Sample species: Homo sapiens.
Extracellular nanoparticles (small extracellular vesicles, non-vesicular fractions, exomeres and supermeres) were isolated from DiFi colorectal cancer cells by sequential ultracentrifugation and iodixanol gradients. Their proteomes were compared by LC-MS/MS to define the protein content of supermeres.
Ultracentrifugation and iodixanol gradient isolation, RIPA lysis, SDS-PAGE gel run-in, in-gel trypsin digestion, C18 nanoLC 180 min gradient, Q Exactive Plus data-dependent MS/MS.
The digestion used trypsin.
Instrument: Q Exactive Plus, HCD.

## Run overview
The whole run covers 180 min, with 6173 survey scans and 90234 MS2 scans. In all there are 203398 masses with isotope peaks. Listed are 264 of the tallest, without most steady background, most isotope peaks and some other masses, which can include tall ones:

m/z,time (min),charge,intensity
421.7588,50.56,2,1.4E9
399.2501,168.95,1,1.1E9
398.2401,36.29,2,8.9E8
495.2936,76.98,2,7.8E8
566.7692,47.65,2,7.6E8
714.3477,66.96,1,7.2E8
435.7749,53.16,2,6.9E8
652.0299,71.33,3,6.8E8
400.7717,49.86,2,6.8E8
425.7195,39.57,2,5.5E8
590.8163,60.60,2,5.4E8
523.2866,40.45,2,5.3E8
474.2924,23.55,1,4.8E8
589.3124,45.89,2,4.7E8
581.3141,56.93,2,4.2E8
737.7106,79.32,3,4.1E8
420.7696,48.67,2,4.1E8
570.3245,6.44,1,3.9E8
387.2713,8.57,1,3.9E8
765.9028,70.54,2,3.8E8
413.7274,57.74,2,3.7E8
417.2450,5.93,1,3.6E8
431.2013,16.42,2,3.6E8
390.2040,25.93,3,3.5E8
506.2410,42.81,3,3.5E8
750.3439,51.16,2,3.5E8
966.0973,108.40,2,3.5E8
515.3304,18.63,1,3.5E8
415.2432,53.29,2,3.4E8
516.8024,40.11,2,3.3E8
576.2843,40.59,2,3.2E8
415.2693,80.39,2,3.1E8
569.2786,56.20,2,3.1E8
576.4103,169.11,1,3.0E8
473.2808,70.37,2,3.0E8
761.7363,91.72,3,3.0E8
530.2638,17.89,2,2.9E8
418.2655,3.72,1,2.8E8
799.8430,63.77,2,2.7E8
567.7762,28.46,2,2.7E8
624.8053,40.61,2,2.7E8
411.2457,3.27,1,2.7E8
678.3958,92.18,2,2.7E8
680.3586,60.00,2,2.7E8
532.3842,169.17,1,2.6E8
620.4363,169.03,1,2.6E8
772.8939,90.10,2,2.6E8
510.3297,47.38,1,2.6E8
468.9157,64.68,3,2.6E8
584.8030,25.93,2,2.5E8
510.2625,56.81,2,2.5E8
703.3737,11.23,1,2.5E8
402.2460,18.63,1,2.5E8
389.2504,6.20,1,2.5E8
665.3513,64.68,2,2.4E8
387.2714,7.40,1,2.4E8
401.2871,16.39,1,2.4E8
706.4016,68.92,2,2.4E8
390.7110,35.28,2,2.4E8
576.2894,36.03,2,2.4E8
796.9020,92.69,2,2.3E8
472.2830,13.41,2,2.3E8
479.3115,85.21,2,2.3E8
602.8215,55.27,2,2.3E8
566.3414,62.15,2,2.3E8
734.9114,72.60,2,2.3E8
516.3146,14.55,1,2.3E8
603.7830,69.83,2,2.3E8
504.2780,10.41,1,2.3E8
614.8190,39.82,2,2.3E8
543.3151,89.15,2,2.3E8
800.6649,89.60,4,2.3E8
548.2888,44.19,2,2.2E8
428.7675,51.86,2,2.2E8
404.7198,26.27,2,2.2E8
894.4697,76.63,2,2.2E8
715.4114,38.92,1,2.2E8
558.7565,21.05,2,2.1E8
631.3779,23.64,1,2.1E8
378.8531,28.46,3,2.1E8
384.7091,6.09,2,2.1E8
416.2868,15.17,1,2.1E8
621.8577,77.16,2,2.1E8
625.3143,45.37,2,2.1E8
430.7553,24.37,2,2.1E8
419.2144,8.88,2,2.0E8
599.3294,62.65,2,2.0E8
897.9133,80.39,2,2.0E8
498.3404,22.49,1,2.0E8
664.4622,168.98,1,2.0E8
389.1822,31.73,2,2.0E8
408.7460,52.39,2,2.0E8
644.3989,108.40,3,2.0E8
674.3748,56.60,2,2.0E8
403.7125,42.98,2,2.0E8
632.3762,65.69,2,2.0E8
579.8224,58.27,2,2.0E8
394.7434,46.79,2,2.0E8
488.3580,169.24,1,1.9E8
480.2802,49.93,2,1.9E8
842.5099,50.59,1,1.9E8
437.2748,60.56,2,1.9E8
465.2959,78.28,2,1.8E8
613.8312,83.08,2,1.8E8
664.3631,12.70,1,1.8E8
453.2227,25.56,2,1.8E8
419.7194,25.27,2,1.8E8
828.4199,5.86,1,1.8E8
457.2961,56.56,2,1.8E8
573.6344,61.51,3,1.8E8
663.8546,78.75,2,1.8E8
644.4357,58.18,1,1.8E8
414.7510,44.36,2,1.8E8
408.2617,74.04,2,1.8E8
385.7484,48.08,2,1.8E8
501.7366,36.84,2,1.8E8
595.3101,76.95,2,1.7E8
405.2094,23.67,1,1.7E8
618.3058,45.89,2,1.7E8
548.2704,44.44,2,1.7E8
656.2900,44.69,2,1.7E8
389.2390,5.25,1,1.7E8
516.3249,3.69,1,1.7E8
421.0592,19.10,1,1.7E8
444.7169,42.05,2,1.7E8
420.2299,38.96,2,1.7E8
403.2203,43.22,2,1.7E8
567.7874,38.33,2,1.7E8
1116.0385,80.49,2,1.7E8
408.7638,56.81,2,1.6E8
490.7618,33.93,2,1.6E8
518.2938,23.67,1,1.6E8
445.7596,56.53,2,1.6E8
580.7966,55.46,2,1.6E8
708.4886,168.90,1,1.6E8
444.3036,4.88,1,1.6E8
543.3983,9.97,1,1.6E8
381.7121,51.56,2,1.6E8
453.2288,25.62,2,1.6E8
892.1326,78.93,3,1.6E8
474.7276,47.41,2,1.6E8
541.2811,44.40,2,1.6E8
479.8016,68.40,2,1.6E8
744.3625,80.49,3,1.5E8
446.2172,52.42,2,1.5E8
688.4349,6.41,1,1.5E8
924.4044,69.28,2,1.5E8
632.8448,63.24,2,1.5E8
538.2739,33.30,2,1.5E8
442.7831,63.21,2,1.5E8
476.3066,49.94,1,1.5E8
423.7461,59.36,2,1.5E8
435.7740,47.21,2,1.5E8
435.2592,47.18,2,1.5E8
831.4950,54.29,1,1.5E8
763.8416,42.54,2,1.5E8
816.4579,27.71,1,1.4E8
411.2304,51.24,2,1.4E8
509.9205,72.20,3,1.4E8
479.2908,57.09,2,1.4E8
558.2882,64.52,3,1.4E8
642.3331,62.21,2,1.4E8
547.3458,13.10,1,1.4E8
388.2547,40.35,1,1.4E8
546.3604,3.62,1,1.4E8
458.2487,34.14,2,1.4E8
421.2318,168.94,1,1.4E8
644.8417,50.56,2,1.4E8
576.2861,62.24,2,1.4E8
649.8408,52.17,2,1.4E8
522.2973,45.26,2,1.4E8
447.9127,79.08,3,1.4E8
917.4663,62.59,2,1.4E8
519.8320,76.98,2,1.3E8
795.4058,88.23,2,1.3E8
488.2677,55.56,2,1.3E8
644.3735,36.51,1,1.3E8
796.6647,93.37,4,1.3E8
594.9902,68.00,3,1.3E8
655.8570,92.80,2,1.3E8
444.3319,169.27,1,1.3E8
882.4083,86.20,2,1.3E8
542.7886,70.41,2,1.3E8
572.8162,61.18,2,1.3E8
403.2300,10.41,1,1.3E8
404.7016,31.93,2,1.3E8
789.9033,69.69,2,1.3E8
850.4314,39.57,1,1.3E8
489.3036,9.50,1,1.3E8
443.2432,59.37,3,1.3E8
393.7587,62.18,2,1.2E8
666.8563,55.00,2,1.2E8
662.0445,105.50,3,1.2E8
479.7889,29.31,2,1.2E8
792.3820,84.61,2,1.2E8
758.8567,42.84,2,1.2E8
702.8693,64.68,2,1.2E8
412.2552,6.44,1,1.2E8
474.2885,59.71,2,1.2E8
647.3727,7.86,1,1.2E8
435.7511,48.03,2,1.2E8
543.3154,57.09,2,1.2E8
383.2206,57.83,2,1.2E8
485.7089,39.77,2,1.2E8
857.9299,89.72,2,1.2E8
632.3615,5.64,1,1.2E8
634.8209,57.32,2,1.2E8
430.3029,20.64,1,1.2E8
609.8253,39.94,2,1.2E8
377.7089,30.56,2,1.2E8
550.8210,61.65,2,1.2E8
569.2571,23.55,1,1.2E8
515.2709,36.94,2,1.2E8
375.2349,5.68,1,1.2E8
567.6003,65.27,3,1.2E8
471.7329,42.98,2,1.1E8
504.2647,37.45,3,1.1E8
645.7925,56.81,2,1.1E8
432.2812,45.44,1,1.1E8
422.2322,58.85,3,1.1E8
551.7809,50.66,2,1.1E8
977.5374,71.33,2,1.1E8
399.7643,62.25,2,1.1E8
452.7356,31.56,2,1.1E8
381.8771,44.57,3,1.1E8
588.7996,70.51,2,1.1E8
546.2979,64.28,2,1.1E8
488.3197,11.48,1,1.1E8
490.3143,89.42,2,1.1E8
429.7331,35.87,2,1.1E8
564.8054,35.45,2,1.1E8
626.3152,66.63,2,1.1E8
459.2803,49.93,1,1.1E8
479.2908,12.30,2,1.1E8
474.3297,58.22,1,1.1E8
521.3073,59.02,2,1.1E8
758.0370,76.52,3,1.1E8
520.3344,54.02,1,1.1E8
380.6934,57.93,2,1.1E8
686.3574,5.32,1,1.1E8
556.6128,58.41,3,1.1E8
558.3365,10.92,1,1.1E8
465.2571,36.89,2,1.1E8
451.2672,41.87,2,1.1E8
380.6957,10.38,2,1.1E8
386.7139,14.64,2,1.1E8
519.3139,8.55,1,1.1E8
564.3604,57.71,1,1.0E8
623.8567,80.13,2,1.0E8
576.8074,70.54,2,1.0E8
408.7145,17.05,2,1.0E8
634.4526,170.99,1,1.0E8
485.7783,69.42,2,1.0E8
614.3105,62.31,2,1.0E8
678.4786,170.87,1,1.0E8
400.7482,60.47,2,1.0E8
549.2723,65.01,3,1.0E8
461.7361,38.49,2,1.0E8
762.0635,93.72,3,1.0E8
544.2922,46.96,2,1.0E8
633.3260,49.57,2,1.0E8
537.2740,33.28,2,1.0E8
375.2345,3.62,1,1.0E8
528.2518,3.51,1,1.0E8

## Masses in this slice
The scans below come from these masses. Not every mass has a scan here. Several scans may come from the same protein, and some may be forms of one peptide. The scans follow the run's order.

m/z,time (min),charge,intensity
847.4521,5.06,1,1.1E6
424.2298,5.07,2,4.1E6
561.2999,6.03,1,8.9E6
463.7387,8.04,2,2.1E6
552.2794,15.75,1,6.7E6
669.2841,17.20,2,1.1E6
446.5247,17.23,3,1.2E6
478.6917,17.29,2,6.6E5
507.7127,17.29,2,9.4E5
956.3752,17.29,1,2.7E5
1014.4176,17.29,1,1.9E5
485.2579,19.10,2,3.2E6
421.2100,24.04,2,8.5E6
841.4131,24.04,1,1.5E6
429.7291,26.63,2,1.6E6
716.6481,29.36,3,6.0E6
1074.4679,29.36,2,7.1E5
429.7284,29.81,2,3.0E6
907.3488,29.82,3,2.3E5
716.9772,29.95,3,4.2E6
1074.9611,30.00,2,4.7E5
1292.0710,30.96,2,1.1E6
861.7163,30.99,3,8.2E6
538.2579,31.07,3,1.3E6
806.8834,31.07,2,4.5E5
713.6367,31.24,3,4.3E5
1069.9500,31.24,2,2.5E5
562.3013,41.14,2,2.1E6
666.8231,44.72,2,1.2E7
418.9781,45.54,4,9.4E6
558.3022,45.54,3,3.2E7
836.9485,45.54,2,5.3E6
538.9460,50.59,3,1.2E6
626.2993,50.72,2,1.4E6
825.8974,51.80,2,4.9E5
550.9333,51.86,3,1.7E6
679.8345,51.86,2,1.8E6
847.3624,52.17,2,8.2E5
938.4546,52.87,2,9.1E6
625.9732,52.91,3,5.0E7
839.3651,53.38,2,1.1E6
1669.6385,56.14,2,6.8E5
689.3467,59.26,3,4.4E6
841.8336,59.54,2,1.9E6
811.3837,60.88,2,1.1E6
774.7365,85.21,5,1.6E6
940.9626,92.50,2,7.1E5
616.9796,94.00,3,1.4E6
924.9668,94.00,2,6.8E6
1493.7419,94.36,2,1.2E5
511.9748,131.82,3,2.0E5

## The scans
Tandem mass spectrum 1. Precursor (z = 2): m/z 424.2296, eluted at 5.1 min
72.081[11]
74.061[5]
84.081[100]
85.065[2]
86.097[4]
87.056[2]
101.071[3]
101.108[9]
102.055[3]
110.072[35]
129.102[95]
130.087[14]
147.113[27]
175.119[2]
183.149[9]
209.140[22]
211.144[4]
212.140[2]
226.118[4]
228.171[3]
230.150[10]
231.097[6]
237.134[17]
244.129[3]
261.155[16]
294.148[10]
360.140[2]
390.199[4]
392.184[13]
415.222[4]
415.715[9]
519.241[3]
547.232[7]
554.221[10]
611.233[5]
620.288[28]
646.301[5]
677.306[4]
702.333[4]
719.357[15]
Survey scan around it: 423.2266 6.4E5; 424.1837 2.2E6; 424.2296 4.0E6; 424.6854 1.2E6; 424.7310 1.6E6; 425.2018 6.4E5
Matched peaks:
84.081: imm K-NH3
129.102: y1-H2O
620.288: y5
147.113: y1
261.155: y2
719.357: y6
130.087: y1-NH3
72.081: imm V
415.715: parent-NH3²⁺
101.108: a1
74.061: imm T
211.144: b2-NH3
415.222: parent-H2O²⁺
390.199: y3
702.333: y6-NH3
244.129: y2-NH3
228.171: b2
102.055: imm E
519.241: y4
360.140: internal TEE
87.056: imm N
Matches:
1) KVTEENK (0.99)
Protein: Thrombospondin-1 (THBS1, P07996)

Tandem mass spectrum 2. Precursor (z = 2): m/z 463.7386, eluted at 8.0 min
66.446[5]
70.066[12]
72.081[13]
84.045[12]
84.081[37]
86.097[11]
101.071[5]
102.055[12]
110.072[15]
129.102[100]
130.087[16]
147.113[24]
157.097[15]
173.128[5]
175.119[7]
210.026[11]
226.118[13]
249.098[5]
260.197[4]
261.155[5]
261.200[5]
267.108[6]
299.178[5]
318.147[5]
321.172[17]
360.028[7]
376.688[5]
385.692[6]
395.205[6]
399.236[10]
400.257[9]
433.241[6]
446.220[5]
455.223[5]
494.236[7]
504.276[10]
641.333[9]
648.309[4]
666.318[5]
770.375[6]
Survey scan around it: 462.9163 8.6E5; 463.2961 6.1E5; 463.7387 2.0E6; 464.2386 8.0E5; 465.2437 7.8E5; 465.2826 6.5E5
Matched peaks:
129.102: a2
84.081: imm K-NH3
147.113: y1
321.172: y6²⁺
130.087: y1-NH3
157.097: b2
110.072: imm H
72.081: imm V
102.055: imm E
84.045: imm E-H2O
504.276: y5
641.333: y6
494.236: b5
770.375: y7
385.692: y7²⁺
267.108: internal EH
433.241: y4
376.688: y7-H2O²⁺
455.223: parent-NH3²⁺
666.318: b7
261.155: y2
249.098: internal EH-H2O
648.309: b7-H2O
Matches:
1) GVEHATANK (0.99)
Protein: Thrombospondin-1 (THBS1, P07996)

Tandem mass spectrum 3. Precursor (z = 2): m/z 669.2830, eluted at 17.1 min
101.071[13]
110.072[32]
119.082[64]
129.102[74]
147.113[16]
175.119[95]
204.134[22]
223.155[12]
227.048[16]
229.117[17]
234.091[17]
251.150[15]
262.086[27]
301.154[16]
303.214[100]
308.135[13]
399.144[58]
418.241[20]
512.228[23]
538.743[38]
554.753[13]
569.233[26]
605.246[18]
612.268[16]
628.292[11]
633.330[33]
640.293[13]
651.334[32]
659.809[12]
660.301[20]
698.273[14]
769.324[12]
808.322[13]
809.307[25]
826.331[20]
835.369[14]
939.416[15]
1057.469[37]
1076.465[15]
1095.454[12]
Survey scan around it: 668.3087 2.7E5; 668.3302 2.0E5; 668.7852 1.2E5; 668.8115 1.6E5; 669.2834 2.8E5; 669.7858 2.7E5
Matched peaks:
303.214: y2
175.119: y1
399.144: b3
538.743: y8²⁺
110.072: imm H
262.086: b2
569.233: y4
809.307: y6-NH3
512.228: b4
826.331: y6
418.241: y3
234.091: a2
1076.465: y8
939.416: y7
251.150: internal HI
698.273: y5
101.071: imm Q
640.293: b5
808.322: y6-H2O
223.155: internal HI-CO
769.324: b6
Matches:
1) TC(cam)HIQEC(triox)DKR (0.90)
Protein: Thrombospondin-1 (THBS1, P07996)

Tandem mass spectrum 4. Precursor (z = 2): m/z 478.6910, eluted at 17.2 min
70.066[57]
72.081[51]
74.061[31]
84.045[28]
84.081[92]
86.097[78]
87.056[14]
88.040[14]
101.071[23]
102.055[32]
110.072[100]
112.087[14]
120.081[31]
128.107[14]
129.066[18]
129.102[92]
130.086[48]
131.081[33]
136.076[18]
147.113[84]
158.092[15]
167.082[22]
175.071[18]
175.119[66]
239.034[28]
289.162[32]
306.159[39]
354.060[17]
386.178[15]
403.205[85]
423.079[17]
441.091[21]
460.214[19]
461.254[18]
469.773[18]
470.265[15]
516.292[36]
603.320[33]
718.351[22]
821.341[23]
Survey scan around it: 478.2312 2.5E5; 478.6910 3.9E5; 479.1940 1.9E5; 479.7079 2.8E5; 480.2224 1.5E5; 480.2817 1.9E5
Matched peaks:
403.205: y3
86.097: imm L/I
175.119: y1
516.292: y4
603.320: y5
289.162: y2
239.034: b2
718.351: y6
441.091: b4
354.060: b3
423.079: b4-H2O
386.178: y3-NH3
158.092: y1-NH3
87.056: imm N
88.040: imm D
112.087: imm R-NH3
Matches:
1) SC(triox)DSLNNR (0.90)
Protein: Thrombospondin-1 (THBS1, P07996)

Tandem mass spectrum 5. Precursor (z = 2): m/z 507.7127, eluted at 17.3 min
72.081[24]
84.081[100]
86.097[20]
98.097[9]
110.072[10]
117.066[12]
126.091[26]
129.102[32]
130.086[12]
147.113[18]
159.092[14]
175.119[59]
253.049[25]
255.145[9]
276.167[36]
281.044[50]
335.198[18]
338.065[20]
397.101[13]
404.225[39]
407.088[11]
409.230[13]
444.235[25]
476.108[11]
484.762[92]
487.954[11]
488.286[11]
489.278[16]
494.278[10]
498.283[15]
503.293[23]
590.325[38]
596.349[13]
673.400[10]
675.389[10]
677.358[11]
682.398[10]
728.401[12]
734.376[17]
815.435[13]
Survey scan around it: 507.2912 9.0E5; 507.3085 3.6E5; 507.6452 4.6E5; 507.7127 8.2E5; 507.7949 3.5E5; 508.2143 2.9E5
Matched peaks:
175.119: y1
281.044: b2
404.225: y3
590.325: y5
276.167: y2
253.049: a2
72.081: imm V
503.293: y4
338.065: b3
734.376: y7
677.358: y6
407.088: b4-H2O
Matches:
1) C(triox)EGSSVQTR (0.85)
2) another sequence or form (0.15)
Protein: Thrombospondin-1 (THBS1, P07996)

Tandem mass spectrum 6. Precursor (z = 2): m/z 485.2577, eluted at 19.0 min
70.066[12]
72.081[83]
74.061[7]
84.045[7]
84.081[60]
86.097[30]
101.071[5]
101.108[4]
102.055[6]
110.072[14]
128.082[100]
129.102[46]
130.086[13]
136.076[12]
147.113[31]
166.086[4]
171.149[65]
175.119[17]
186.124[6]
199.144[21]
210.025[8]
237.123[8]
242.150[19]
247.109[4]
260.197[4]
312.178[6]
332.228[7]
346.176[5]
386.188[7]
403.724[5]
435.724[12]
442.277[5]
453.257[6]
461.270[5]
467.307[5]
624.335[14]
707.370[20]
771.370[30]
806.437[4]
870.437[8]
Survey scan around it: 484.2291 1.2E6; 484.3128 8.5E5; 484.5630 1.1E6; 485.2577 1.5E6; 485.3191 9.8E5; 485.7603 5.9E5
Matched peaks:
72.081: imm V
171.149: a2
84.081: imm K-NH3
129.102: y1-H2O
147.113: y1
771.370: y6
199.144: b2
707.370: y6-CH4SO
624.335: y5
130.086: y1-NH3
136.076: imm Y
435.724: y7²⁺
870.437: y7
332.228: y3
386.188: y6²⁺
84.045: imm E-H2O
102.055: imm E
453.257: parent-CH4SO²⁺
186.124: internal GK
461.270: y4
346.176: b3
403.724: y7-CH4SO²⁺
247.109: internal VM(ox)
806.437: y7-CH4SO
101.108: imm K
Matches:
1) VVM(ox)YEGKK (0.99)
Protein: Thrombospondin-1 (THBS1, P07996)

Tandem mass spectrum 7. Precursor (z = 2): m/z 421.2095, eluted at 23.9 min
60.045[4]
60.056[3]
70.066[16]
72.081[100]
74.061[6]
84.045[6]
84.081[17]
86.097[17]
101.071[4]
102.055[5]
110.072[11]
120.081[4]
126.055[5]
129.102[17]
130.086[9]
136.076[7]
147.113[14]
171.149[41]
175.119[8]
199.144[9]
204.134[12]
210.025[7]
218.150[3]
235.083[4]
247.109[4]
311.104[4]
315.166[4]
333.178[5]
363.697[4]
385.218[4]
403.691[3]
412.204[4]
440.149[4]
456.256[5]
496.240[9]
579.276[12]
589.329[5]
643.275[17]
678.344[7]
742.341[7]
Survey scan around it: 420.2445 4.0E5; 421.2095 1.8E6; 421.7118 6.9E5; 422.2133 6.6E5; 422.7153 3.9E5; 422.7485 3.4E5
Relative to scan 6, the neutral mass is about 128.10 Da lighter. Recurring here: that scan's b2 and y1. Shifted by that mass: that scan's y3 to 204.134 (y2 here), y4 to 333.178 (y3 here), y5 to 496.240 (y4 here), y6 to 643.275 (y5 here), y7 to 742.341 (y6 here).
Matched peaks:
72.081: imm V
171.149: a2
129.102: y1-H2O
84.081: imm K-NH3
643.275: y5
147.113: y1
579.276: y5-CH4SO
204.134: y2
496.240: y4
199.144: b2
130.086: y1-NH3
678.344: y6-CH4SO
742.341: y6
136.076: imm Y
84.045: imm E-H2O
333.178: y3
102.055: imm E
247.109: internal VM(ox)
412.204: parent-H2O²⁺
440.149: internal M(ox)YE
315.166: y3-H2O
311.104: internal M(ox)Y
Matches:
1) VVM(ox)YEGK (0.99)
Protein: Thrombospondin-1 (THBS1, P07996)

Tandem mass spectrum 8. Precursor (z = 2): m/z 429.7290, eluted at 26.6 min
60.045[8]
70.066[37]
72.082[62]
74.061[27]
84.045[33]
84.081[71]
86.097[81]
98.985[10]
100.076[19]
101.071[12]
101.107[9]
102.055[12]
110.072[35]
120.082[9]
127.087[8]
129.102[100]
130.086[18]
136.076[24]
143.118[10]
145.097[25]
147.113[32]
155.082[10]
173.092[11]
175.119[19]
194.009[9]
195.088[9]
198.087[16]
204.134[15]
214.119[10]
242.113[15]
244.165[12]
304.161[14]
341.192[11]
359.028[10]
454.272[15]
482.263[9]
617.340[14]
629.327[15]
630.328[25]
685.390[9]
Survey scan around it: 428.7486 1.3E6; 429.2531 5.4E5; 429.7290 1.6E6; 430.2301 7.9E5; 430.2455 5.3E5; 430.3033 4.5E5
Matched peaks:
129.102: y1-H2O
86.097: imm L/I
84.081: imm K-NH3
110.072: imm H
147.113: y1
74.061: imm T
136.076: imm Y
100.076: a1
130.086: y1-NH3
242.113: b2
454.272: y4
617.340: y5
341.192: y3
214.119: a2
101.107: imm K
Matches:
1) (+26)-TNYIGHK (0.65)
2) another sequence or form (0.35)
Protein: Thrombospondin-1 (THBS1, P07996), if the peptide is right

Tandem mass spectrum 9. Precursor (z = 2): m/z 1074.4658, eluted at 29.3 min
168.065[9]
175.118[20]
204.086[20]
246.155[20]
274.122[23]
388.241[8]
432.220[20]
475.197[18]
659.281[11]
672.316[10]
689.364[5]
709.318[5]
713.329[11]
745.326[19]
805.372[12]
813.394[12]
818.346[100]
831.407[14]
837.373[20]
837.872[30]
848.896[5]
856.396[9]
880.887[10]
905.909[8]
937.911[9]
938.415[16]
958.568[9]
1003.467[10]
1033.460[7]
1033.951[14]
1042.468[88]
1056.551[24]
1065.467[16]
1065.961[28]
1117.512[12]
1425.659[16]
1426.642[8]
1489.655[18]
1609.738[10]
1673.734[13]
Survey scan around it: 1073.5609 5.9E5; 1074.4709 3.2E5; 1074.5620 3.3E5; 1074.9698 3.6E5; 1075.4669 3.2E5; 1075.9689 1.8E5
Matched peaks:
818.346: y7
1042.468: parent-CH4SO²⁺
837.872: y15²⁺+i
1065.961: parent-NH3²⁺
274.122: b2
837.373: y15²⁺
432.220: y4
175.118: y1
246.155: y2
745.326: y13²⁺
1489.655: y13
475.197: b4
1425.659: y13-CH4SO
1065.467: parent-H2O²⁺
938.415: y17²⁺+i
1673.734: y15
1117.512: y10
805.372: y15-CH4SO²⁺
713.329: y13-CH4SO²⁺
659.281: b6
880.887: y16²⁺
1609.738: y15-CH4SO
672.316: internal PQM(ox)NGK
1003.467: y9
937.911: y17²⁺
905.909: y17-CH4SO²⁺
Matches:
1) LC(cam)NSPSPQM(ox)NGKPC(cam)EGEAR (0.99)
Protein: Thrombospondin-1 (THBS1, P07996)

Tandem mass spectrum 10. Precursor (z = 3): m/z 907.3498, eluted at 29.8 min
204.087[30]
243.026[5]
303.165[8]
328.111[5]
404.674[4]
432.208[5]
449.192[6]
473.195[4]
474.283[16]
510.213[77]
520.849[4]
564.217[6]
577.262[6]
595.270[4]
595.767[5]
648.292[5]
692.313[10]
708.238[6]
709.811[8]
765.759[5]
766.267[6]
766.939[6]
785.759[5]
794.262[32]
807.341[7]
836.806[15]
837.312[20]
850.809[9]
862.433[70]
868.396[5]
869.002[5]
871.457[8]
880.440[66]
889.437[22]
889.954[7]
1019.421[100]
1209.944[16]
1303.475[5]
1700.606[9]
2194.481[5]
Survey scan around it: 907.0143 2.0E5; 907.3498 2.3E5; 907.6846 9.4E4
Matched peaks:
1019.421: y8
510.213: y8²⁺
794.262: b15²⁺
1209.944: y21²⁺
692.313: y5
850.809: b16²⁺
1700.606: b16
709.811: y12²⁺
807.341: y6
564.217: y4
449.192: y3
708.238: b13²⁺
766.267: b14²⁺+i
785.759: b15-NH3²⁺
595.767: y10²⁺+i
765.759: b14²⁺
328.111: internal PDD
473.195: b5
595.270: y10²⁺
Matches:
1) DGKGDAC(cam)DHDDDNDGIPDDKDNC(cam)R at M+1 (0.90)
Protein: Thrombospondin-1 (THBS1, P07996)

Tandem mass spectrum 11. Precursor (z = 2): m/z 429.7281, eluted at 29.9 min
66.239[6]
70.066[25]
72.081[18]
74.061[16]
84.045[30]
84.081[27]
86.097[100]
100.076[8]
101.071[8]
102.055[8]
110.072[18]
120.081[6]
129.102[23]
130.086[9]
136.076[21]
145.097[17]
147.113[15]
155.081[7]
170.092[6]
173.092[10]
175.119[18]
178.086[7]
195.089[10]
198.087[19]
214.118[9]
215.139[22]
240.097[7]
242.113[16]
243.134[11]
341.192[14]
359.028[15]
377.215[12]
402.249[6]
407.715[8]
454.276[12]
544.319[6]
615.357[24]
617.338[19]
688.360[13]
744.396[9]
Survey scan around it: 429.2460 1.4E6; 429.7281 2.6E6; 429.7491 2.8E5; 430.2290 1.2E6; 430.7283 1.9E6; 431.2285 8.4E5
Matched peaks:
86.097: imm L/I
84.081: imm K-NH3
129.102: y1-H2O
136.076: imm Y
617.338: y5
110.072: imm H
242.113: b2
74.061: imm T
147.113: y1
341.192: y3
454.276: y4
130.086: y1-NH3
214.118: a2
100.076: a1
Matches:
1) (+26)-TNYIGHK (0.70)
2) another sequence or form (0.30)
Protein: Thrombospondin-1 (THBS1, P07996), if the peptide is right

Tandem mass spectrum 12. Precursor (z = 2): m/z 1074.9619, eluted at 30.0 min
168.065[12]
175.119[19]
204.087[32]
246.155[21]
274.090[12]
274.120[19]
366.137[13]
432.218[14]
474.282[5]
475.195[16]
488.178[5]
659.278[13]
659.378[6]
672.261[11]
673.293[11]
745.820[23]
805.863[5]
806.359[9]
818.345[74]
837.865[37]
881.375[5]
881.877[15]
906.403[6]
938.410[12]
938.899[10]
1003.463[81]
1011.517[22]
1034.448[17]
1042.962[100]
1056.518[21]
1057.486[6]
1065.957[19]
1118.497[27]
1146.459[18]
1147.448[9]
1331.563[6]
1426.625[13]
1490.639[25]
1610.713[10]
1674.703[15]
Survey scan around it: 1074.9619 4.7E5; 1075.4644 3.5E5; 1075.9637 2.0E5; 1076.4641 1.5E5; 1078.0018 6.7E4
Against scan 9, the neutral mass is about 0.99 Da heavier. The peaks in common include that scan's b2, b4, b6, y1, y2, y4, y7 and y9. Moved by the same mass, divided by the ion's charge: that scan's y10 to 1118.497, y13 to 1490.639, y13²⁺ to 745.820, y15 to 1674.703, y15²⁺ to 837.865.
Matched peaks:
1042.962: parent-CH4SO²⁺
1003.463: y9
818.345: y7
837.865: y15²⁺
1118.497: y10
1490.639: y13
745.820: y13²⁺
246.155: y2
1065.957: parent-H2O²⁺
274.120: b2
175.119: y1
1146.459: b10
475.195: b4
1674.703: y15
432.218: y4
659.278: b6
938.410: y17²⁺
672.261: internal PSPQM(ox)N(deam)
673.293: internal PQM(ox)N(deam)GK
1610.713: y15-CH4SO
806.359: y15-CH4SO²⁺+i
906.403: y17-CH4SO²⁺
1331.563: b12
805.863: y15-CH4SO²⁺
881.375: y16²⁺
488.178: internal PQM(ox)N(deam)
Matches:
1) LC(cam)NSPSPQM(ox)N(deam)GKPC(cam)EGEAR (0.99)
Protein: Thrombospondin-1 (THBS1, P07996)

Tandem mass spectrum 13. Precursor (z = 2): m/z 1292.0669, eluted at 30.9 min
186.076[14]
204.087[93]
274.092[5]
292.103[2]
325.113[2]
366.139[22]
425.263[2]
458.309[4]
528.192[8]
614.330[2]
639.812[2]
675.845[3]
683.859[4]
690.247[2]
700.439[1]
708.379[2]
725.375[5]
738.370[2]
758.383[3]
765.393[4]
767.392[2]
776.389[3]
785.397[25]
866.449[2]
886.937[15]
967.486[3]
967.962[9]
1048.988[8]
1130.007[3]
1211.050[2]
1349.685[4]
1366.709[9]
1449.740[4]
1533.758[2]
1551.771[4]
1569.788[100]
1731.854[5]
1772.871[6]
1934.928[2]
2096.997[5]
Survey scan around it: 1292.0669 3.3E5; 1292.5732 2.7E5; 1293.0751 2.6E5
Matched peaks:
1569.788: Y1
204.087: HexNAc
785.397: Y1²⁺
366.139: HexHexNAc
886.937: Y2²⁺
186.076: HexNAc-H2O
1366.709: Y0
967.962: Y3²⁺
528.192: Hex2HexNAc
1048.988: Y4²⁺
1772.871: Y2
683.859: Y0²⁺
1130.007: Y5²⁺
1934.928: Y3
866.449: y8
708.379: y6
425.263: y3
Matches:
1) VVNSTTGPGEHLR with an N-glycan of about 1216 Da, composition not settled (0.90)
Protein: Thrombospondin-1 (THBS1, P07996)

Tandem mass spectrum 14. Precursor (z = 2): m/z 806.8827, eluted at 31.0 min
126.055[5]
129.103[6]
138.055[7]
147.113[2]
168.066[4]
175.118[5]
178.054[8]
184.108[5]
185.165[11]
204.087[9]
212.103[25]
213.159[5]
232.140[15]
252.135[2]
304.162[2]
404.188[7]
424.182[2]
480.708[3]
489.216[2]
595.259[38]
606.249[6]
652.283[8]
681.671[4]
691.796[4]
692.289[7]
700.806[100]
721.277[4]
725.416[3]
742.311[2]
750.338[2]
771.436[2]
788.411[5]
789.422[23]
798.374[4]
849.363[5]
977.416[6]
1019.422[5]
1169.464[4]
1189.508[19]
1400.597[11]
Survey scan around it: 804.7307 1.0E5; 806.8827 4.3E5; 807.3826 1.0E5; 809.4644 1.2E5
Matched peaks:
700.806: y13²⁺
595.259: y11²⁺
212.103: internal PN
1189.508: y11
232.140: y2
1400.597: y13
185.165: a2
652.283: y12²⁺
404.188: y4
692.289: y13-NH3²⁺
977.416: y9
606.249: y6
184.108: internal PN-CO
213.159: b2
849.363: y8
175.118: y1
691.796: y13-H2O²⁺
721.277: y7
798.374: parent-NH3²⁺
480.708: y9-NH3²⁺
750.338: y14²⁺
424.182: internal PNPD
489.216: y9²⁺
Matches:
1) LVPNPDQKDSDGDGR (0.99)
Protein: Thrombospondin-1 (THBS1, P07996)

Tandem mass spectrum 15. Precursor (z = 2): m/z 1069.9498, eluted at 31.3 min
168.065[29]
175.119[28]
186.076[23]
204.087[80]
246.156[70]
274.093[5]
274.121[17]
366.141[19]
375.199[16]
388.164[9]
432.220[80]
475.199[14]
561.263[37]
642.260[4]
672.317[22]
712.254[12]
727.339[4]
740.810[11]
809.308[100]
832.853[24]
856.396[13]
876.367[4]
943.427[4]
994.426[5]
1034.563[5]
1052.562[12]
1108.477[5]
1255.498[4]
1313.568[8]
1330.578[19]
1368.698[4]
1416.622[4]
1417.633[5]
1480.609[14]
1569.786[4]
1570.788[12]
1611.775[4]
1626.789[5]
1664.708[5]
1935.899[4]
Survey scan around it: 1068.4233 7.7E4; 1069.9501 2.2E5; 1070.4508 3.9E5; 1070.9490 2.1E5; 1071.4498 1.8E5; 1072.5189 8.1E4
Against scan 9, the neutral mass is about 9.03 Da lighter. Recurring here: scan 9's b2, b4, y1, y2 and y4. Moved by the same mass, divided by the ion's charge: scan 9's y7 to 809.308, y9 to 994.426, y10 to 1108.477, y13 to 1480.609, y13²⁺ to 740.810.
Matched peaks:
809.308: y7
432.220: y4
246.156: y2
561.263: y5
175.119: y1
832.853: y15²⁺
672.317: internal PQM(ox)NGK
1330.578: b12
274.121: b2
375.199: y3
1480.609: y13
475.199: b4
712.254: y6
740.810: y13²⁺
388.164: b3
1313.568: b12-NH3
1664.708: y15
1417.633: y13-CH4SO+i
994.426: y9
1108.477: y10
876.367: y16²⁺
642.260: b6-NH3
1255.498: y11
1416.622: y13-CH4SO
Matches:
1) LC(cam)NSPSPQM(ox)NGKPC(triox)EGEAR (0.90)
Protein: Thrombospondin-1 (THBS1, P07996)

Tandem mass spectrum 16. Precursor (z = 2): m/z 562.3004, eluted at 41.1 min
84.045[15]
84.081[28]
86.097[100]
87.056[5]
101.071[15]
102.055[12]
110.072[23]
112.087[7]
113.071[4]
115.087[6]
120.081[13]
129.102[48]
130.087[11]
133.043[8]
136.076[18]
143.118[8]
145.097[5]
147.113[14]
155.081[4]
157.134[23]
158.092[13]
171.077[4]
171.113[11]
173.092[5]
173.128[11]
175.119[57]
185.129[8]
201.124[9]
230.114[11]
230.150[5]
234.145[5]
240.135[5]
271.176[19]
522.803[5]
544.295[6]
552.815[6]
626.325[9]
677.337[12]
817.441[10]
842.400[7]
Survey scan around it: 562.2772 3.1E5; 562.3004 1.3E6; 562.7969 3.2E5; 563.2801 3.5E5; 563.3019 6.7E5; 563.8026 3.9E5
Matched peaks: no assignments
Matches: unidentified

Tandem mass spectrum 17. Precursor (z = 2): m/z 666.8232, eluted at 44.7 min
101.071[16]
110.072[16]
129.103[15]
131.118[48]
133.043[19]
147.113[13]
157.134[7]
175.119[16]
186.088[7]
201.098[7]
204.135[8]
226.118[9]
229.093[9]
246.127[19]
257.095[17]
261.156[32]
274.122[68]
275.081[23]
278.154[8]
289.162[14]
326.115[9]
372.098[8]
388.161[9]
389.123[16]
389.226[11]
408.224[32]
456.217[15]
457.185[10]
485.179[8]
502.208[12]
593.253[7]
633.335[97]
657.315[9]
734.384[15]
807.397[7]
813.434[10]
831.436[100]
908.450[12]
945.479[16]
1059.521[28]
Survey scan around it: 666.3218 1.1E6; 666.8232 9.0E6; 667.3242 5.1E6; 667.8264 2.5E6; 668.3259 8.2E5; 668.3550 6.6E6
Matched peaks:
831.436: y8
633.335: y6
274.122: b2
408.224: y4
261.156: y3
1059.521: y10
275.081: internal C(cam)N
133.043: imm C(cam)
246.127: a2
945.479: y9
389.123: internal C(cam)NN
101.071: imm Q
734.384: y7
129.103: y1-H2O
147.113: y1
502.208: b4
229.093: internal NN
226.118: internal PQ
388.161: b3
204.135: y2
485.179: b4-NH3
201.098: internal NN-CO
Matches:
1) LC(cam)NNPTPQFGGK (0.99)
Protein: Thrombospondin-1 (THBS1, P07996)

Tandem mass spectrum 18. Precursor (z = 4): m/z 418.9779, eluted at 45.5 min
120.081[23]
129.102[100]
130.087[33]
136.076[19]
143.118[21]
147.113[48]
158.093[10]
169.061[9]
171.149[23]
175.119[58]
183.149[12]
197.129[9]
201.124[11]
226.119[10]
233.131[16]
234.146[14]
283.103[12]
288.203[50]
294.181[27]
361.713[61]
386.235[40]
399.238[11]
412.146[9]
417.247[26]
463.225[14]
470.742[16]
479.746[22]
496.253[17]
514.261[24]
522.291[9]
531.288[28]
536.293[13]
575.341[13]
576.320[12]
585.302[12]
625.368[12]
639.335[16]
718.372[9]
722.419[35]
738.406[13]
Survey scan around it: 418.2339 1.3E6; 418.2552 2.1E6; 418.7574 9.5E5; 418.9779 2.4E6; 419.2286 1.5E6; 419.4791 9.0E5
Matched peaks:
175.119: y1
288.203: y2
531.288: y4
417.247: y3
514.261: y4-NH3
479.746: b8²⁺
470.742: b8-H2O²⁺
536.293: b9²⁺
585.302: y5-NH3
399.238: y3-H2O
158.093: y1-NH3
Matches:
1) KVTEENKELANELR (0.90)
Protein: Thrombospondin-1 (THBS1, P07996)

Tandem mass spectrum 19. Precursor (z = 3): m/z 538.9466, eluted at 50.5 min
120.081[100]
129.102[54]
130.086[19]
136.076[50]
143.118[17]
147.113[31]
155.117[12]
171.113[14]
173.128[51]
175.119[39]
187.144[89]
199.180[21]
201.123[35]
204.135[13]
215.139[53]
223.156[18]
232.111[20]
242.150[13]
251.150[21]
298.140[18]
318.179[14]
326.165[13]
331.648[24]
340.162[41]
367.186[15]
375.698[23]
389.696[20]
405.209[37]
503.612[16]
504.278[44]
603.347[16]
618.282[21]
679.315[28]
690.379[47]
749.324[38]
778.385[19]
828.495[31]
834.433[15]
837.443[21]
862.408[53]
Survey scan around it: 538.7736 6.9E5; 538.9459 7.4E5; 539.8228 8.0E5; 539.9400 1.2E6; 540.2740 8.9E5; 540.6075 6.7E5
Matched peaks:
120.081: imm F
129.102: y1-H2O
690.379: y7
504.278: y5
340.162: b6²⁺
405.209: y4
147.113: y1
679.315: b6
331.648: b6-NH3²⁺
837.443: y8
389.696: b7²⁺
130.086: y1-NH3
778.385: b7
603.347: y6
318.179: y3
204.135: y2
242.150: a2
155.117: b1
Matches:
1) (+26)-KDHSGQVFSVVSNGK (0.85)
2) another sequence or form (0.15)
Protein: Thrombospondin-1 (THBS1, P07996)

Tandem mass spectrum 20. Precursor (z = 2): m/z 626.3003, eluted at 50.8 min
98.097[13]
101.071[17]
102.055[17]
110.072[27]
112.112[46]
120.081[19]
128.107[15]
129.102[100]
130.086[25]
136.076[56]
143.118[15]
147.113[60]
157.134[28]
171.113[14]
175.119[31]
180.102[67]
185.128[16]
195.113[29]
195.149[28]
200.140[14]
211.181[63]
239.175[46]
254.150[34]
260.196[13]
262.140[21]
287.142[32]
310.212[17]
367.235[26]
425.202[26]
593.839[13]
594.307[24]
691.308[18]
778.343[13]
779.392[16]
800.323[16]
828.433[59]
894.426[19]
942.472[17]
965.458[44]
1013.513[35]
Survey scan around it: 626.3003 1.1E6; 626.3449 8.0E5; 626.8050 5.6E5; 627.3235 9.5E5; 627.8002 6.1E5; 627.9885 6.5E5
Matched peaks:
129.102: y1-H2O
147.113: y1
136.076: imm Y
112.112: a1
965.458: y9
287.142: b2
425.202: y3
130.086: y1-NH3
262.140: y2
894.426: y8
779.392: y7
Matches:
1) (+26)-IM(ox)ADSGPIYDK (0.90)
Protein: Thrombospondin-1 (THBS1, P07996)

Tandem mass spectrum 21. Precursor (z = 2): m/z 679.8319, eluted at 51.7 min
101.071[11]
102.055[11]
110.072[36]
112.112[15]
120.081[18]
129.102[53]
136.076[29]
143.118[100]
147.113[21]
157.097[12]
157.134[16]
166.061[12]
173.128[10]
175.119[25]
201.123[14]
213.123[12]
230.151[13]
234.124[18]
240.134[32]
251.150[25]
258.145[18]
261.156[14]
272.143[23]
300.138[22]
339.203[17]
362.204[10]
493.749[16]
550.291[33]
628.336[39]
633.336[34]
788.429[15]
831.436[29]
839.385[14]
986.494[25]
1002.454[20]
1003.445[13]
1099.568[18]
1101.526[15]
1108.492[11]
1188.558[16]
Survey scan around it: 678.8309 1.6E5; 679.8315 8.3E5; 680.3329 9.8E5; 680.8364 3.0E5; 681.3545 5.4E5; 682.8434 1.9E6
Matched peaks:
129.102: y1-H2O
633.336: y6
831.436: y8
272.143: a2
300.138: b2
147.113: y1
120.081: imm F
112.112: a1
261.156: y3
101.071: imm Q
Matches:
1) (+26)-LC(cam)NNPTPQFGGK (0.40)
2) another sequence or form (0.60)
Protein: Thrombospondin-1 (THBS1, P07996), if the peptide is right

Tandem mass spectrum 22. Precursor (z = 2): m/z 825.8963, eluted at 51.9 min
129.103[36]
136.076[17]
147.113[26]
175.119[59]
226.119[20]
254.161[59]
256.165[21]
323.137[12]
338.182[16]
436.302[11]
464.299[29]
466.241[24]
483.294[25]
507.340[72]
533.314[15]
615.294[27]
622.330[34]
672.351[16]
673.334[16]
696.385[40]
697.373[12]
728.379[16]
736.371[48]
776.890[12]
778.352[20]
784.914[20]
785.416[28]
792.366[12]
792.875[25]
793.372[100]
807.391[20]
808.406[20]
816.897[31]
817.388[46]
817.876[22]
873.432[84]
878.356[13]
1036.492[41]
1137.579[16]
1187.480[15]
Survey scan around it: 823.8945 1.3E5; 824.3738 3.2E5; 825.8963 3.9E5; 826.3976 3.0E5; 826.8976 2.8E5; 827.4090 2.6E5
Matched peaks:
873.432: y7
254.161: b2
175.119: y1
736.371: y6
817.388: parent-NH3²⁺
1036.492: y8
622.330: y5
816.897: parent-H2O²⁺
464.299: b4
615.294: b5
466.241: y3
778.352: b6
136.076: imm Y
338.182: y2
1187.480: y9
436.302: a4
Matches:
1) RPPLC(triox)YHNGVQYR (0.90)
Protein: Thrombospondin-1 (THBS1, P07996)

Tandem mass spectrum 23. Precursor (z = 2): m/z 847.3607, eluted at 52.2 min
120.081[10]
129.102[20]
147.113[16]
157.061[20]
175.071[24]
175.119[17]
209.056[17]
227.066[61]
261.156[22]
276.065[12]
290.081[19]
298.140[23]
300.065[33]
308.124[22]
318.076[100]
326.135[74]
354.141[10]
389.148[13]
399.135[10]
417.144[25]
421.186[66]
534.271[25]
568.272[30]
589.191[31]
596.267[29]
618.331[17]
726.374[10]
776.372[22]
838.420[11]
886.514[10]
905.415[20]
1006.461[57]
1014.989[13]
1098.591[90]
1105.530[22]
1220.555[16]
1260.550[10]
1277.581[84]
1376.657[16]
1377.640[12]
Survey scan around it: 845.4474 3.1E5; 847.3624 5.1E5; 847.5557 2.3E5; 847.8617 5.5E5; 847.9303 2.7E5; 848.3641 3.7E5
Matched peaks:
318.076: b2
1277.581: y11
421.186: y3
1006.461: y8
300.065: b2-H2O
589.191: b5
417.144: b3
534.271: y4
776.372: y6
1105.530: y9
261.156: y2
129.102: y1-H2O
905.415: y7
290.081: a2
147.113: y1
1220.555: y10
1376.657: y12
389.148: a3
1260.550: y11-NH3
399.135: b3-H2O
Matches:
1) (ac)-DC(cam)VGDVTENQIC(cam)NK (0.80)
2) another sequence or form (0.20)
Protein: Thrombospondin-1 (THBS1, P07996), if the peptide is right

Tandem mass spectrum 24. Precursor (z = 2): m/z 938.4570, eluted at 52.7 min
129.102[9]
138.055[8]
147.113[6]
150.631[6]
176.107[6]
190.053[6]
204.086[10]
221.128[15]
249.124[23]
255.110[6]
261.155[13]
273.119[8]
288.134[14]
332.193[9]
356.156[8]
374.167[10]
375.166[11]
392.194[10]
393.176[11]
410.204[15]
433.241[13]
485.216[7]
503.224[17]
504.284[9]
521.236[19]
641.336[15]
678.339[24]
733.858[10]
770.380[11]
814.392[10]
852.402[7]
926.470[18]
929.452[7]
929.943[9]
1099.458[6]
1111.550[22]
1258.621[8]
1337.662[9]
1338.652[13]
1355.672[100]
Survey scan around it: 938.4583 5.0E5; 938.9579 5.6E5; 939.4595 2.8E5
Compared with scan 2, this peptide measures about 949.44 Da heavier. Recurring here: that scan's y1, y2, y4, y6 and y7.
Matched peaks:
1355.672: y13
678.339: y13²⁺
249.124: b2
1111.550: y11
521.236: b5
926.470: y9
503.224: b5-H2O
221.128: a2
641.336: y6
288.134: b3-H2O
433.241: y4
261.155: y2
1338.652: y13-NH3
375.166: b4-H2O
393.176: b4
770.380: y7
374.167: internal TGSQ
814.392: y16²⁺
733.858: y14-NH3²⁺
929.943: parent-NH3²⁺
332.193: y3
1337.662: y13-H2O
129.102: y1-H2O
1258.621: y12
273.119: internal GSQ
929.452: parent-H2O²⁺
255.110: internal GSQ-H2O
147.113: y1
Matches:
1) FTGSQPFGQGVEHATANK (0.99)
Protein: Thrombospondin-1 (THBS1, P07996)

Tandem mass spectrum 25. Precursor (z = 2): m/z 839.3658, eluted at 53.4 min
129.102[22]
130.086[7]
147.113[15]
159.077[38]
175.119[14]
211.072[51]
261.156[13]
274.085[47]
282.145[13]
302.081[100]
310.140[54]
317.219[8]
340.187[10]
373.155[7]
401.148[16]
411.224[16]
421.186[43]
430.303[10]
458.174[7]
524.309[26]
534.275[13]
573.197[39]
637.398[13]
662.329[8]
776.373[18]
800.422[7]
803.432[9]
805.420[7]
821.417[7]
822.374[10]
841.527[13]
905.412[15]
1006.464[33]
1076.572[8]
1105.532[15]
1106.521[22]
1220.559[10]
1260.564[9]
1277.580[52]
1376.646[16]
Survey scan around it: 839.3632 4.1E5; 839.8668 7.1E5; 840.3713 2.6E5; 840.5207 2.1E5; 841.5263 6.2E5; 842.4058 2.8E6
Matched peaks:
302.081: b2
1277.580: y11
274.085: a2
421.186: y3
573.197: b5
1006.464: y8
129.102: y1-H2O
776.373: y6
401.148: b3
1376.646: y12
905.412: y7
1105.532: y9
147.113: y1
261.156: y2
534.275: y4
1220.559: y10
1260.564: y11-NH3
662.329: y5
373.155: a3
130.086: y1-NH3
458.174: b4
Matches:
1) (+26)-DC(cam)VGDVTENQIC(cam)NK (0.90)
Protein: Thrombospondin-1 (THBS1, P07996)

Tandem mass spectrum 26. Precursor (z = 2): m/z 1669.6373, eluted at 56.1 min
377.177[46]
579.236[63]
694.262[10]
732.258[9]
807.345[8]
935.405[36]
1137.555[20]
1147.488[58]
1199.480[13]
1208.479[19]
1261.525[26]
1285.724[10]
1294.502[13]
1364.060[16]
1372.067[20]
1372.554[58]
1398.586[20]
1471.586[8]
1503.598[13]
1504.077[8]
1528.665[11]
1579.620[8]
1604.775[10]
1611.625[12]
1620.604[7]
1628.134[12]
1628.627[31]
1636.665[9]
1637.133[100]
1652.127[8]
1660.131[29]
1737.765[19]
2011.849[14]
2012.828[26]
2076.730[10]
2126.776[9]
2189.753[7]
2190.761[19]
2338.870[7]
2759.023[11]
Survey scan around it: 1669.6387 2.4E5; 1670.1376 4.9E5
Matched peaks:
1637.133: parent-CH4SO²⁺
579.236: y5
1372.554: y24²⁺
1147.488: y10
377.177: y3
935.405: y8
1660.131: parent-H2O²⁺
1261.525: y11
2012.828: y17
1398.586: y12
2190.761: b19
1737.765: y15
1208.479: y20²⁺
1503.598: y26²⁺
1199.480: y20-H2O²⁺
1294.502: y22²⁺
1611.625: y28²⁺
2759.023: b24
694.262: y6
2076.730: b18
2126.776: b19-CH4SO
732.258: b7-H2O
1579.620: y28-CH4SO²⁺
807.345: y7
Matches:
1) DTDM(ox)DGVGDQC(cam)DN(deam)C(cam)PLEHNPDQLDSDSDR at M+1 (0.65)
2) DTDM(ox)DGVGDQ(deam)C(cam)DNC(cam)PLEHNPDQLDSDSDR at M+1 (0.25)
Protein: Thrombospondin-1 (THBS1, P07996)

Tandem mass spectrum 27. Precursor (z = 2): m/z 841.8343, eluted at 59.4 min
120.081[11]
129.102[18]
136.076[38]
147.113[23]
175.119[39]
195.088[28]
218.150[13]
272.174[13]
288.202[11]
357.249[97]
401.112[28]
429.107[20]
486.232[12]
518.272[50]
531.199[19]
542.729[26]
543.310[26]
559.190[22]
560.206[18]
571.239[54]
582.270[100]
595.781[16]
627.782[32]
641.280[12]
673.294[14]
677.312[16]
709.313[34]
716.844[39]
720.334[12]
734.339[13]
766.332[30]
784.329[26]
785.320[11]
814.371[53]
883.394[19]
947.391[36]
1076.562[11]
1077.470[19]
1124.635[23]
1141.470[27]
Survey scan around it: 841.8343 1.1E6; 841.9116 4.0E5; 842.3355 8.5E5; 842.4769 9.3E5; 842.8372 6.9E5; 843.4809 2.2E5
Matched peaks:
582.270: y4
571.239: y9²⁺
518.272: y4-CH4SO
175.119: y1
136.076: imm Y
947.391: y7
709.313: y11²⁺
627.782: y10²⁺
766.332: y12²⁺
195.088: internal GH
401.112: a3
1141.470: y9
784.329: y6
542.729: y8²⁺
429.107: b3
883.394: y7-CH4SO
1077.470: y9-CH4SO
595.781: y10-CH4SO²⁺
677.312: y11-CH4SO²⁺
734.339: y12-CH4SO²⁺
720.334: y6-CH4SO
Matches:
1) C(triox)NYLGHYSDPM(ox)YR (0.90)
Protein: Thrombospondin-1 (THBS1, P07996)

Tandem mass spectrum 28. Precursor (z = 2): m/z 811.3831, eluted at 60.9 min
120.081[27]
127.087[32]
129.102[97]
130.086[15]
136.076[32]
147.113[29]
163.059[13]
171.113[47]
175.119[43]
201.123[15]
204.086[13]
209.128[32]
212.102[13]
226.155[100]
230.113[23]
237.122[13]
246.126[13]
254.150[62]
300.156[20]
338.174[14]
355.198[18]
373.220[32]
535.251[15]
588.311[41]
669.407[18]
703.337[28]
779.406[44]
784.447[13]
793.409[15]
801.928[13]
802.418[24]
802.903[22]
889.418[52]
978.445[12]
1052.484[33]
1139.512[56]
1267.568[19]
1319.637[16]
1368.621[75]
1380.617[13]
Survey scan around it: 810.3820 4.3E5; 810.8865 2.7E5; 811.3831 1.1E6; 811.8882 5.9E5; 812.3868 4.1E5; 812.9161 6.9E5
Matched peaks:
226.155: a2
1368.621: y11
254.150: b2
1139.512: y9
889.418: y7
175.119: y1
588.311: y5
1052.484: y8
127.087: a1
373.220: y3
136.076: imm Y
703.337: y6
230.113: internal TQ
1267.568: y10
355.198: b3
201.123: internal VT
338.174: b3-NH3
237.122: b2-NH3
212.102: internal NP
Matches:
1) (+26)-QVTQSYWDTNPTR (0.65)
2) another sequence or form (0.35)
Protein: Thrombospondin-1 (THBS1, P07996), if the peptide is right

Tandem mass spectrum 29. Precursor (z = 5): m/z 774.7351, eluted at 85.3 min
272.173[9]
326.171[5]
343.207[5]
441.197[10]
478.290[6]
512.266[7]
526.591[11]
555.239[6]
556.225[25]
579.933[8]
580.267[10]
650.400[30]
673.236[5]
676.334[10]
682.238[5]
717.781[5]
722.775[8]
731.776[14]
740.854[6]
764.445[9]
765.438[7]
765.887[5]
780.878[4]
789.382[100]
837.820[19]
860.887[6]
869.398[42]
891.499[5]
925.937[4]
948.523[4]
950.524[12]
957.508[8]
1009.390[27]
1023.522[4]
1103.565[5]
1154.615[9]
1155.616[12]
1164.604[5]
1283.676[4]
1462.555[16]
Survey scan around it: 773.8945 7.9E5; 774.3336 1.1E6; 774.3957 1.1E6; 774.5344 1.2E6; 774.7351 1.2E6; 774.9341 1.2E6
Matched peaks:
789.382: y13²⁺
869.398: y14²⁺
1009.390: b18²⁺
556.225: internal PDIDD
837.820: b15²⁺
1462.555: b13
731.776: b13²⁺
526.591: y13³⁺
676.334: y11²⁺
441.197: internal PDID
580.267: y14³⁺+i
722.775: b13-H2O²⁺
579.933: y14³⁺
512.266: y8²⁺
740.854: y12²⁺
860.887: y14-NH3²⁺
555.239: internal PENVD
478.290: y3
673.236: b12-H2O²⁺
326.171: internal PDI
1023.522: y8
925.937: y15²⁺
Matches:
1) GDAC(cam)KDDFDHDSVPDIDDIC(cam)PENVDISETDFRR at M+2 (0.90)
Protein: Thrombospondin-1 (THBS1, P07996)

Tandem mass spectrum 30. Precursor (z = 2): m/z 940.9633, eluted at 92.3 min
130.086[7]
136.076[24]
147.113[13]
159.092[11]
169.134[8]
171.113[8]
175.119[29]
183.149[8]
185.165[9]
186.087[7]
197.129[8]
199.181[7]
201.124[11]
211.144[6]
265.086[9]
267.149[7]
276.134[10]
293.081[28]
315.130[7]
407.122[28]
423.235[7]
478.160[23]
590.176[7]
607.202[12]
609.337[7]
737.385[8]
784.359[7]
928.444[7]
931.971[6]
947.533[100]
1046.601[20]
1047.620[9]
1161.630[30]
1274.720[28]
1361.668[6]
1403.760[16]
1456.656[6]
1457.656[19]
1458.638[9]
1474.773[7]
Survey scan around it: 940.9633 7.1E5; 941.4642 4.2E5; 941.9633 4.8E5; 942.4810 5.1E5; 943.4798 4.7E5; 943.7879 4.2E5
Matched peaks:
947.533: y8
1161.630: y10
175.119: y1
293.081: b2
407.122: b3
1274.720: y11
478.160: b4
1046.601: y9
1403.760: y12
607.202: b5
265.086: a2
183.149: internal PI-CO
197.129: internal VP
169.134: internal VP-CO
423.235: y3
315.130: internal ENA
590.176: b5-NH3
609.337: y5
186.087: internal NA
211.144: internal PI
Matches:
1) M(diox)ENAELDVPIQSVFTR (0.85)
2) another sequence or form (0.15)
Protein: Thrombospondin-1 (THBS1, P07996)

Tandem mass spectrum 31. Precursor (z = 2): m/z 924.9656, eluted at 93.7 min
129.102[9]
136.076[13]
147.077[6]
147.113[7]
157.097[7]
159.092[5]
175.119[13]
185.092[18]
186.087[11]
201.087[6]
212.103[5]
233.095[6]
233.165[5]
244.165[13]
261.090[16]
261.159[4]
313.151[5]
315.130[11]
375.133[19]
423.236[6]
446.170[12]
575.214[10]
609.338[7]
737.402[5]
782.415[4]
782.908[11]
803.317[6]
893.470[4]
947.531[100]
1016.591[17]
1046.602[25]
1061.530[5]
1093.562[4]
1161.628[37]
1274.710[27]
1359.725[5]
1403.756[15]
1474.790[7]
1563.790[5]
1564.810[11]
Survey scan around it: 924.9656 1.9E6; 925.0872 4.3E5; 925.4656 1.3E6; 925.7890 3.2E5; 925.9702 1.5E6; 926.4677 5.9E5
Compared with scan 30, the neutral mass is about 32.00 Da lighter. The peaks in common include that scan's y1, y3, y5, y8, y9, y10, y11 and y12. Moved by the same mass: that scan's b2 to 261.090, b3 to 375.133, b4 to 446.170, b5 to 575.214.
Matched peaks:
947.531: y8
1161.628: y10
1274.710: y11
1046.602: y9
375.133: b3
261.090: b2
1403.756: y12
175.119: y1
446.170: b4
315.130: internal ENA
186.087: internal NA
575.214: b5
609.338: y5
1474.790: y13
423.236: y3
233.095: a2
803.317: b7
201.087: internal AE
Matches:
1) MENAELDVPIQSVFTR (0.99)
Protein: Thrombospondin-1 (THBS1, P07996)

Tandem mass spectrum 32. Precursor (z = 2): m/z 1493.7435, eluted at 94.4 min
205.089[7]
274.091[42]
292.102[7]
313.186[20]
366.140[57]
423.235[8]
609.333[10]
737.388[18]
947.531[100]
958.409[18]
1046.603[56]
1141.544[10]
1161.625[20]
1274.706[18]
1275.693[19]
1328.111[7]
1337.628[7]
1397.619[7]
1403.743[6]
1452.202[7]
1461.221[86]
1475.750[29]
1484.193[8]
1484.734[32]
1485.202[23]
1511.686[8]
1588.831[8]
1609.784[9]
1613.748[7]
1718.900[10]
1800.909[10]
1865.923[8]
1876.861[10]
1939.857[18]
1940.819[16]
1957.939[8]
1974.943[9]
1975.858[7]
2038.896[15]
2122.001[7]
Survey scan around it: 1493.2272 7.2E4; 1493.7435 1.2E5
Matched peaks:
947.531: y8
1461.221: parent-CH4SO²⁺
1046.603: y9
313.186: b3
1161.625: y10
1274.706: y11
1939.857: b16
737.388: y6
2038.896: b17
1141.544: y19²⁺
1800.909: y16-CH4SO
609.333: y5
423.235: y3
1484.193: parent-H2O²⁺
1588.831: y14
1328.111: y22-H2O²⁺
1397.619: b11
1403.743: y12
Matches:
1) AQLYIDC(cam)EKM(ox)ENAELDVPIQSVFTR at M+1 (0.90)
Protein: Thrombospondin-1 (THBS1, P07996)

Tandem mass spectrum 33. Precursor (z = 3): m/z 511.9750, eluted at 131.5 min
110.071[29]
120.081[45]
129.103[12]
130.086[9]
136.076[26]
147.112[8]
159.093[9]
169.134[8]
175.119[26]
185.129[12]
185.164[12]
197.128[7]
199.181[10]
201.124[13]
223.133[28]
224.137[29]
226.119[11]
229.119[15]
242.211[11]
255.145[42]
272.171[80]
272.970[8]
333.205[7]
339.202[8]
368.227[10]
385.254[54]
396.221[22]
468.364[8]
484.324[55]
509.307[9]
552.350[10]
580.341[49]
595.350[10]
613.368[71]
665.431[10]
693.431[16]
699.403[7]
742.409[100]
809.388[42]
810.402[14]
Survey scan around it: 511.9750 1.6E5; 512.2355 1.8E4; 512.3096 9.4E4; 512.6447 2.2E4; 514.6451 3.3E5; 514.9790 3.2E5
Matched peaks:
742.409: y6
272.171: y2
613.368: y5
484.324: y4
385.254: y3
580.341: b6
255.145: a3
175.119: y1
396.221: b4
693.431: b7
229.119: internal VE
201.124: internal VE-CO
185.129: internal LA
226.119: internal PQ
368.227: y3-NH3
552.350: a6
595.350: y5-H2O
665.431: a7
509.307: b5
339.202: internal PQL
Matches:
1) GPQLLALVEEVLPR (0.99)
Protein: Podocalyxin-like protein 2 (PODXL2, Q9NZ53)

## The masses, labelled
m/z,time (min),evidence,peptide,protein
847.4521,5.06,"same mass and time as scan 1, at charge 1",KVTEENK,THBS1
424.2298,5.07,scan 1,KVTEENK,THBS1
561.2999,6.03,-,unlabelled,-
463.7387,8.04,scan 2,GVEHATANK,THBS1
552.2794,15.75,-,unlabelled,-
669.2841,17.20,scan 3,TC(cam)HIQEC(triox)DKR,THBS1
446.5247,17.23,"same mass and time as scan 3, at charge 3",TC(cam)HIQEC(triox)DKR,THBS1
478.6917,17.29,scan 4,SC(triox)DSLNNR,THBS1
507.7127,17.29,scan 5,C(triox)EGSSVQTR,THBS1
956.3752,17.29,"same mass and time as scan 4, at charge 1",SC(triox)DSLNNR,THBS1
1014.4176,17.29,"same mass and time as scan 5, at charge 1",C(triox)EGSSVQTR,THBS1
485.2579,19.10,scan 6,VVM(ox)YEGKK,THBS1
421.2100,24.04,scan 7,VVM(ox)YEGK,THBS1
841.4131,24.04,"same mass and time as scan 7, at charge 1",VVM(ox)YEGK,THBS1
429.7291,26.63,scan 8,(+26)-TNYIGHK (uncertain),"THBS1, if the peptide is right"
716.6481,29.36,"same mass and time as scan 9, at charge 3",LC(cam)NSPSPQM(ox)NGKPC(cam)EGEAR,THBS1
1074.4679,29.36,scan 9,LC(cam)NSPSPQM(ox)NGKPC(cam)EGEAR,THBS1
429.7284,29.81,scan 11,(+26)-TNYIGHK (uncertain),"THBS1, if the peptide is right"
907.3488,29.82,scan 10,DGKGDAC(cam)DHDDDNDGIPDDKDNC(cam)R at M+1,THBS1
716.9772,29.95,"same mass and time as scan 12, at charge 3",LC(cam)NSPSPQM(ox)N(deam)GKPC(cam)EGEAR,THBS1
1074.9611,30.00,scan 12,LC(cam)NSPSPQM(ox)N(deam)GKPC(cam)EGEAR,THBS1
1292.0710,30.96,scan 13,VVNSTTGPGEHLR carrying about 1216 Da of N-glycan of unsettled composition,THBS1
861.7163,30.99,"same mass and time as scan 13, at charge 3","VVNSTTGPGEHLR with an N-glycan of about 1216 Da, composition not settled",THBS1
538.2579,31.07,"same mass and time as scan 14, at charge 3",LVPNPDQKDSDGDGR,THBS1
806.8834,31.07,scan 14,LVPNPDQKDSDGDGR,THBS1
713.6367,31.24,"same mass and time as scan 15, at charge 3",LC(cam)NSPSPQM(ox)NGKPC(triox)EGEAR,THBS1
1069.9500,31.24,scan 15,LC(cam)NSPSPQM(ox)NGKPC(triox)EGEAR,THBS1
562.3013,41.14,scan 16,unlabelled,-
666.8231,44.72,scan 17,LC(cam)NNPTPQFGGK,THBS1
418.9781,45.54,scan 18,KVTEENKELANELR,THBS1
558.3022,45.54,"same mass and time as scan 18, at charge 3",KVTEENKELANELR,THBS1
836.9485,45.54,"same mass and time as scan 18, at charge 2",KVTEENKELANELR,THBS1
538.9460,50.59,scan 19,(+26)-KDHSGQVFSVVSNGK,THBS1
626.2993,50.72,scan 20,(+26)-IM(ox)ADSGPIYDK,THBS1
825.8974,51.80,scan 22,RPPLC(triox)YHNGVQYR,THBS1
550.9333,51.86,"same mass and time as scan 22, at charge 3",RPPLC(triox)YHNGVQYR,THBS1
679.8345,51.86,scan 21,(+26)-LC(cam)NNPTPQFGGK (only a guess),"THBS1, if the peptide is right"
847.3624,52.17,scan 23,(ac)-DC(cam)VGDVTENQIC(cam)NK (uncertain),"THBS1, if the peptide is right"
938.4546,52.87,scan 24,FTGSQPFGQGVEHATANK,THBS1
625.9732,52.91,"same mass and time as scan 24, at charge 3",FTGSQPFGQGVEHATANK,THBS1
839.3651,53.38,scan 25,(+26)-DC(cam)VGDVTENQIC(cam)NK,THBS1
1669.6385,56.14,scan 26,DTDM(ox)DGVGDQC(cam)DN(deam)C(cam)PLEHNPDQLDSDSDR at M+1 (uncertain),THBS1
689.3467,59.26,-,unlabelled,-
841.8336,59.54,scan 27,C(triox)NYLGHYSDPM(ox)YR,THBS1
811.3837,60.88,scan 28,(+26)-QVTQSYWDTNPTR (uncertain),"THBS1, if the peptide is right"
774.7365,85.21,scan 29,GDAC(cam)KDDFDHDSVPDIDDIC(cam)PENVDISETDFRR at M+2,THBS1
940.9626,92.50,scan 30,M(diox)ENAELDVPIQSVFTR,THBS1
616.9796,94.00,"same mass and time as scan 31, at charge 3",MENAELDVPIQSVFTR,THBS1
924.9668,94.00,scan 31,MENAELDVPIQSVFTR,THBS1
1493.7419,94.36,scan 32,AQLYIDC(cam)EKM(ox)ENAELDVPIQSVFTR at M+1,THBS1
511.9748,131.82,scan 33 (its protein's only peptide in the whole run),GPQLLALVEEVLPR,PODXL2 (rests on one peptide)

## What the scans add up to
- Scans 1, 2, 3, 4, 5, 6, 7, 9, 10, 12, 13, 14, 15, 17, 18, 19, 20, 22, 24, 25, 26, 27, 29, 30, 31 and 32: 23 peptides of Thrombospondin-1 (THBS1, P07996). These scans cover residues 110-124, 165-189, 300-326, 405-431, 461-479, 518-543, 624-641, 663-675, 823-851, 888-959, 1065-1077 and 1123-1141 of its 1170 residues. Scans 8, 11, 21, 23 and 28 may belong here too.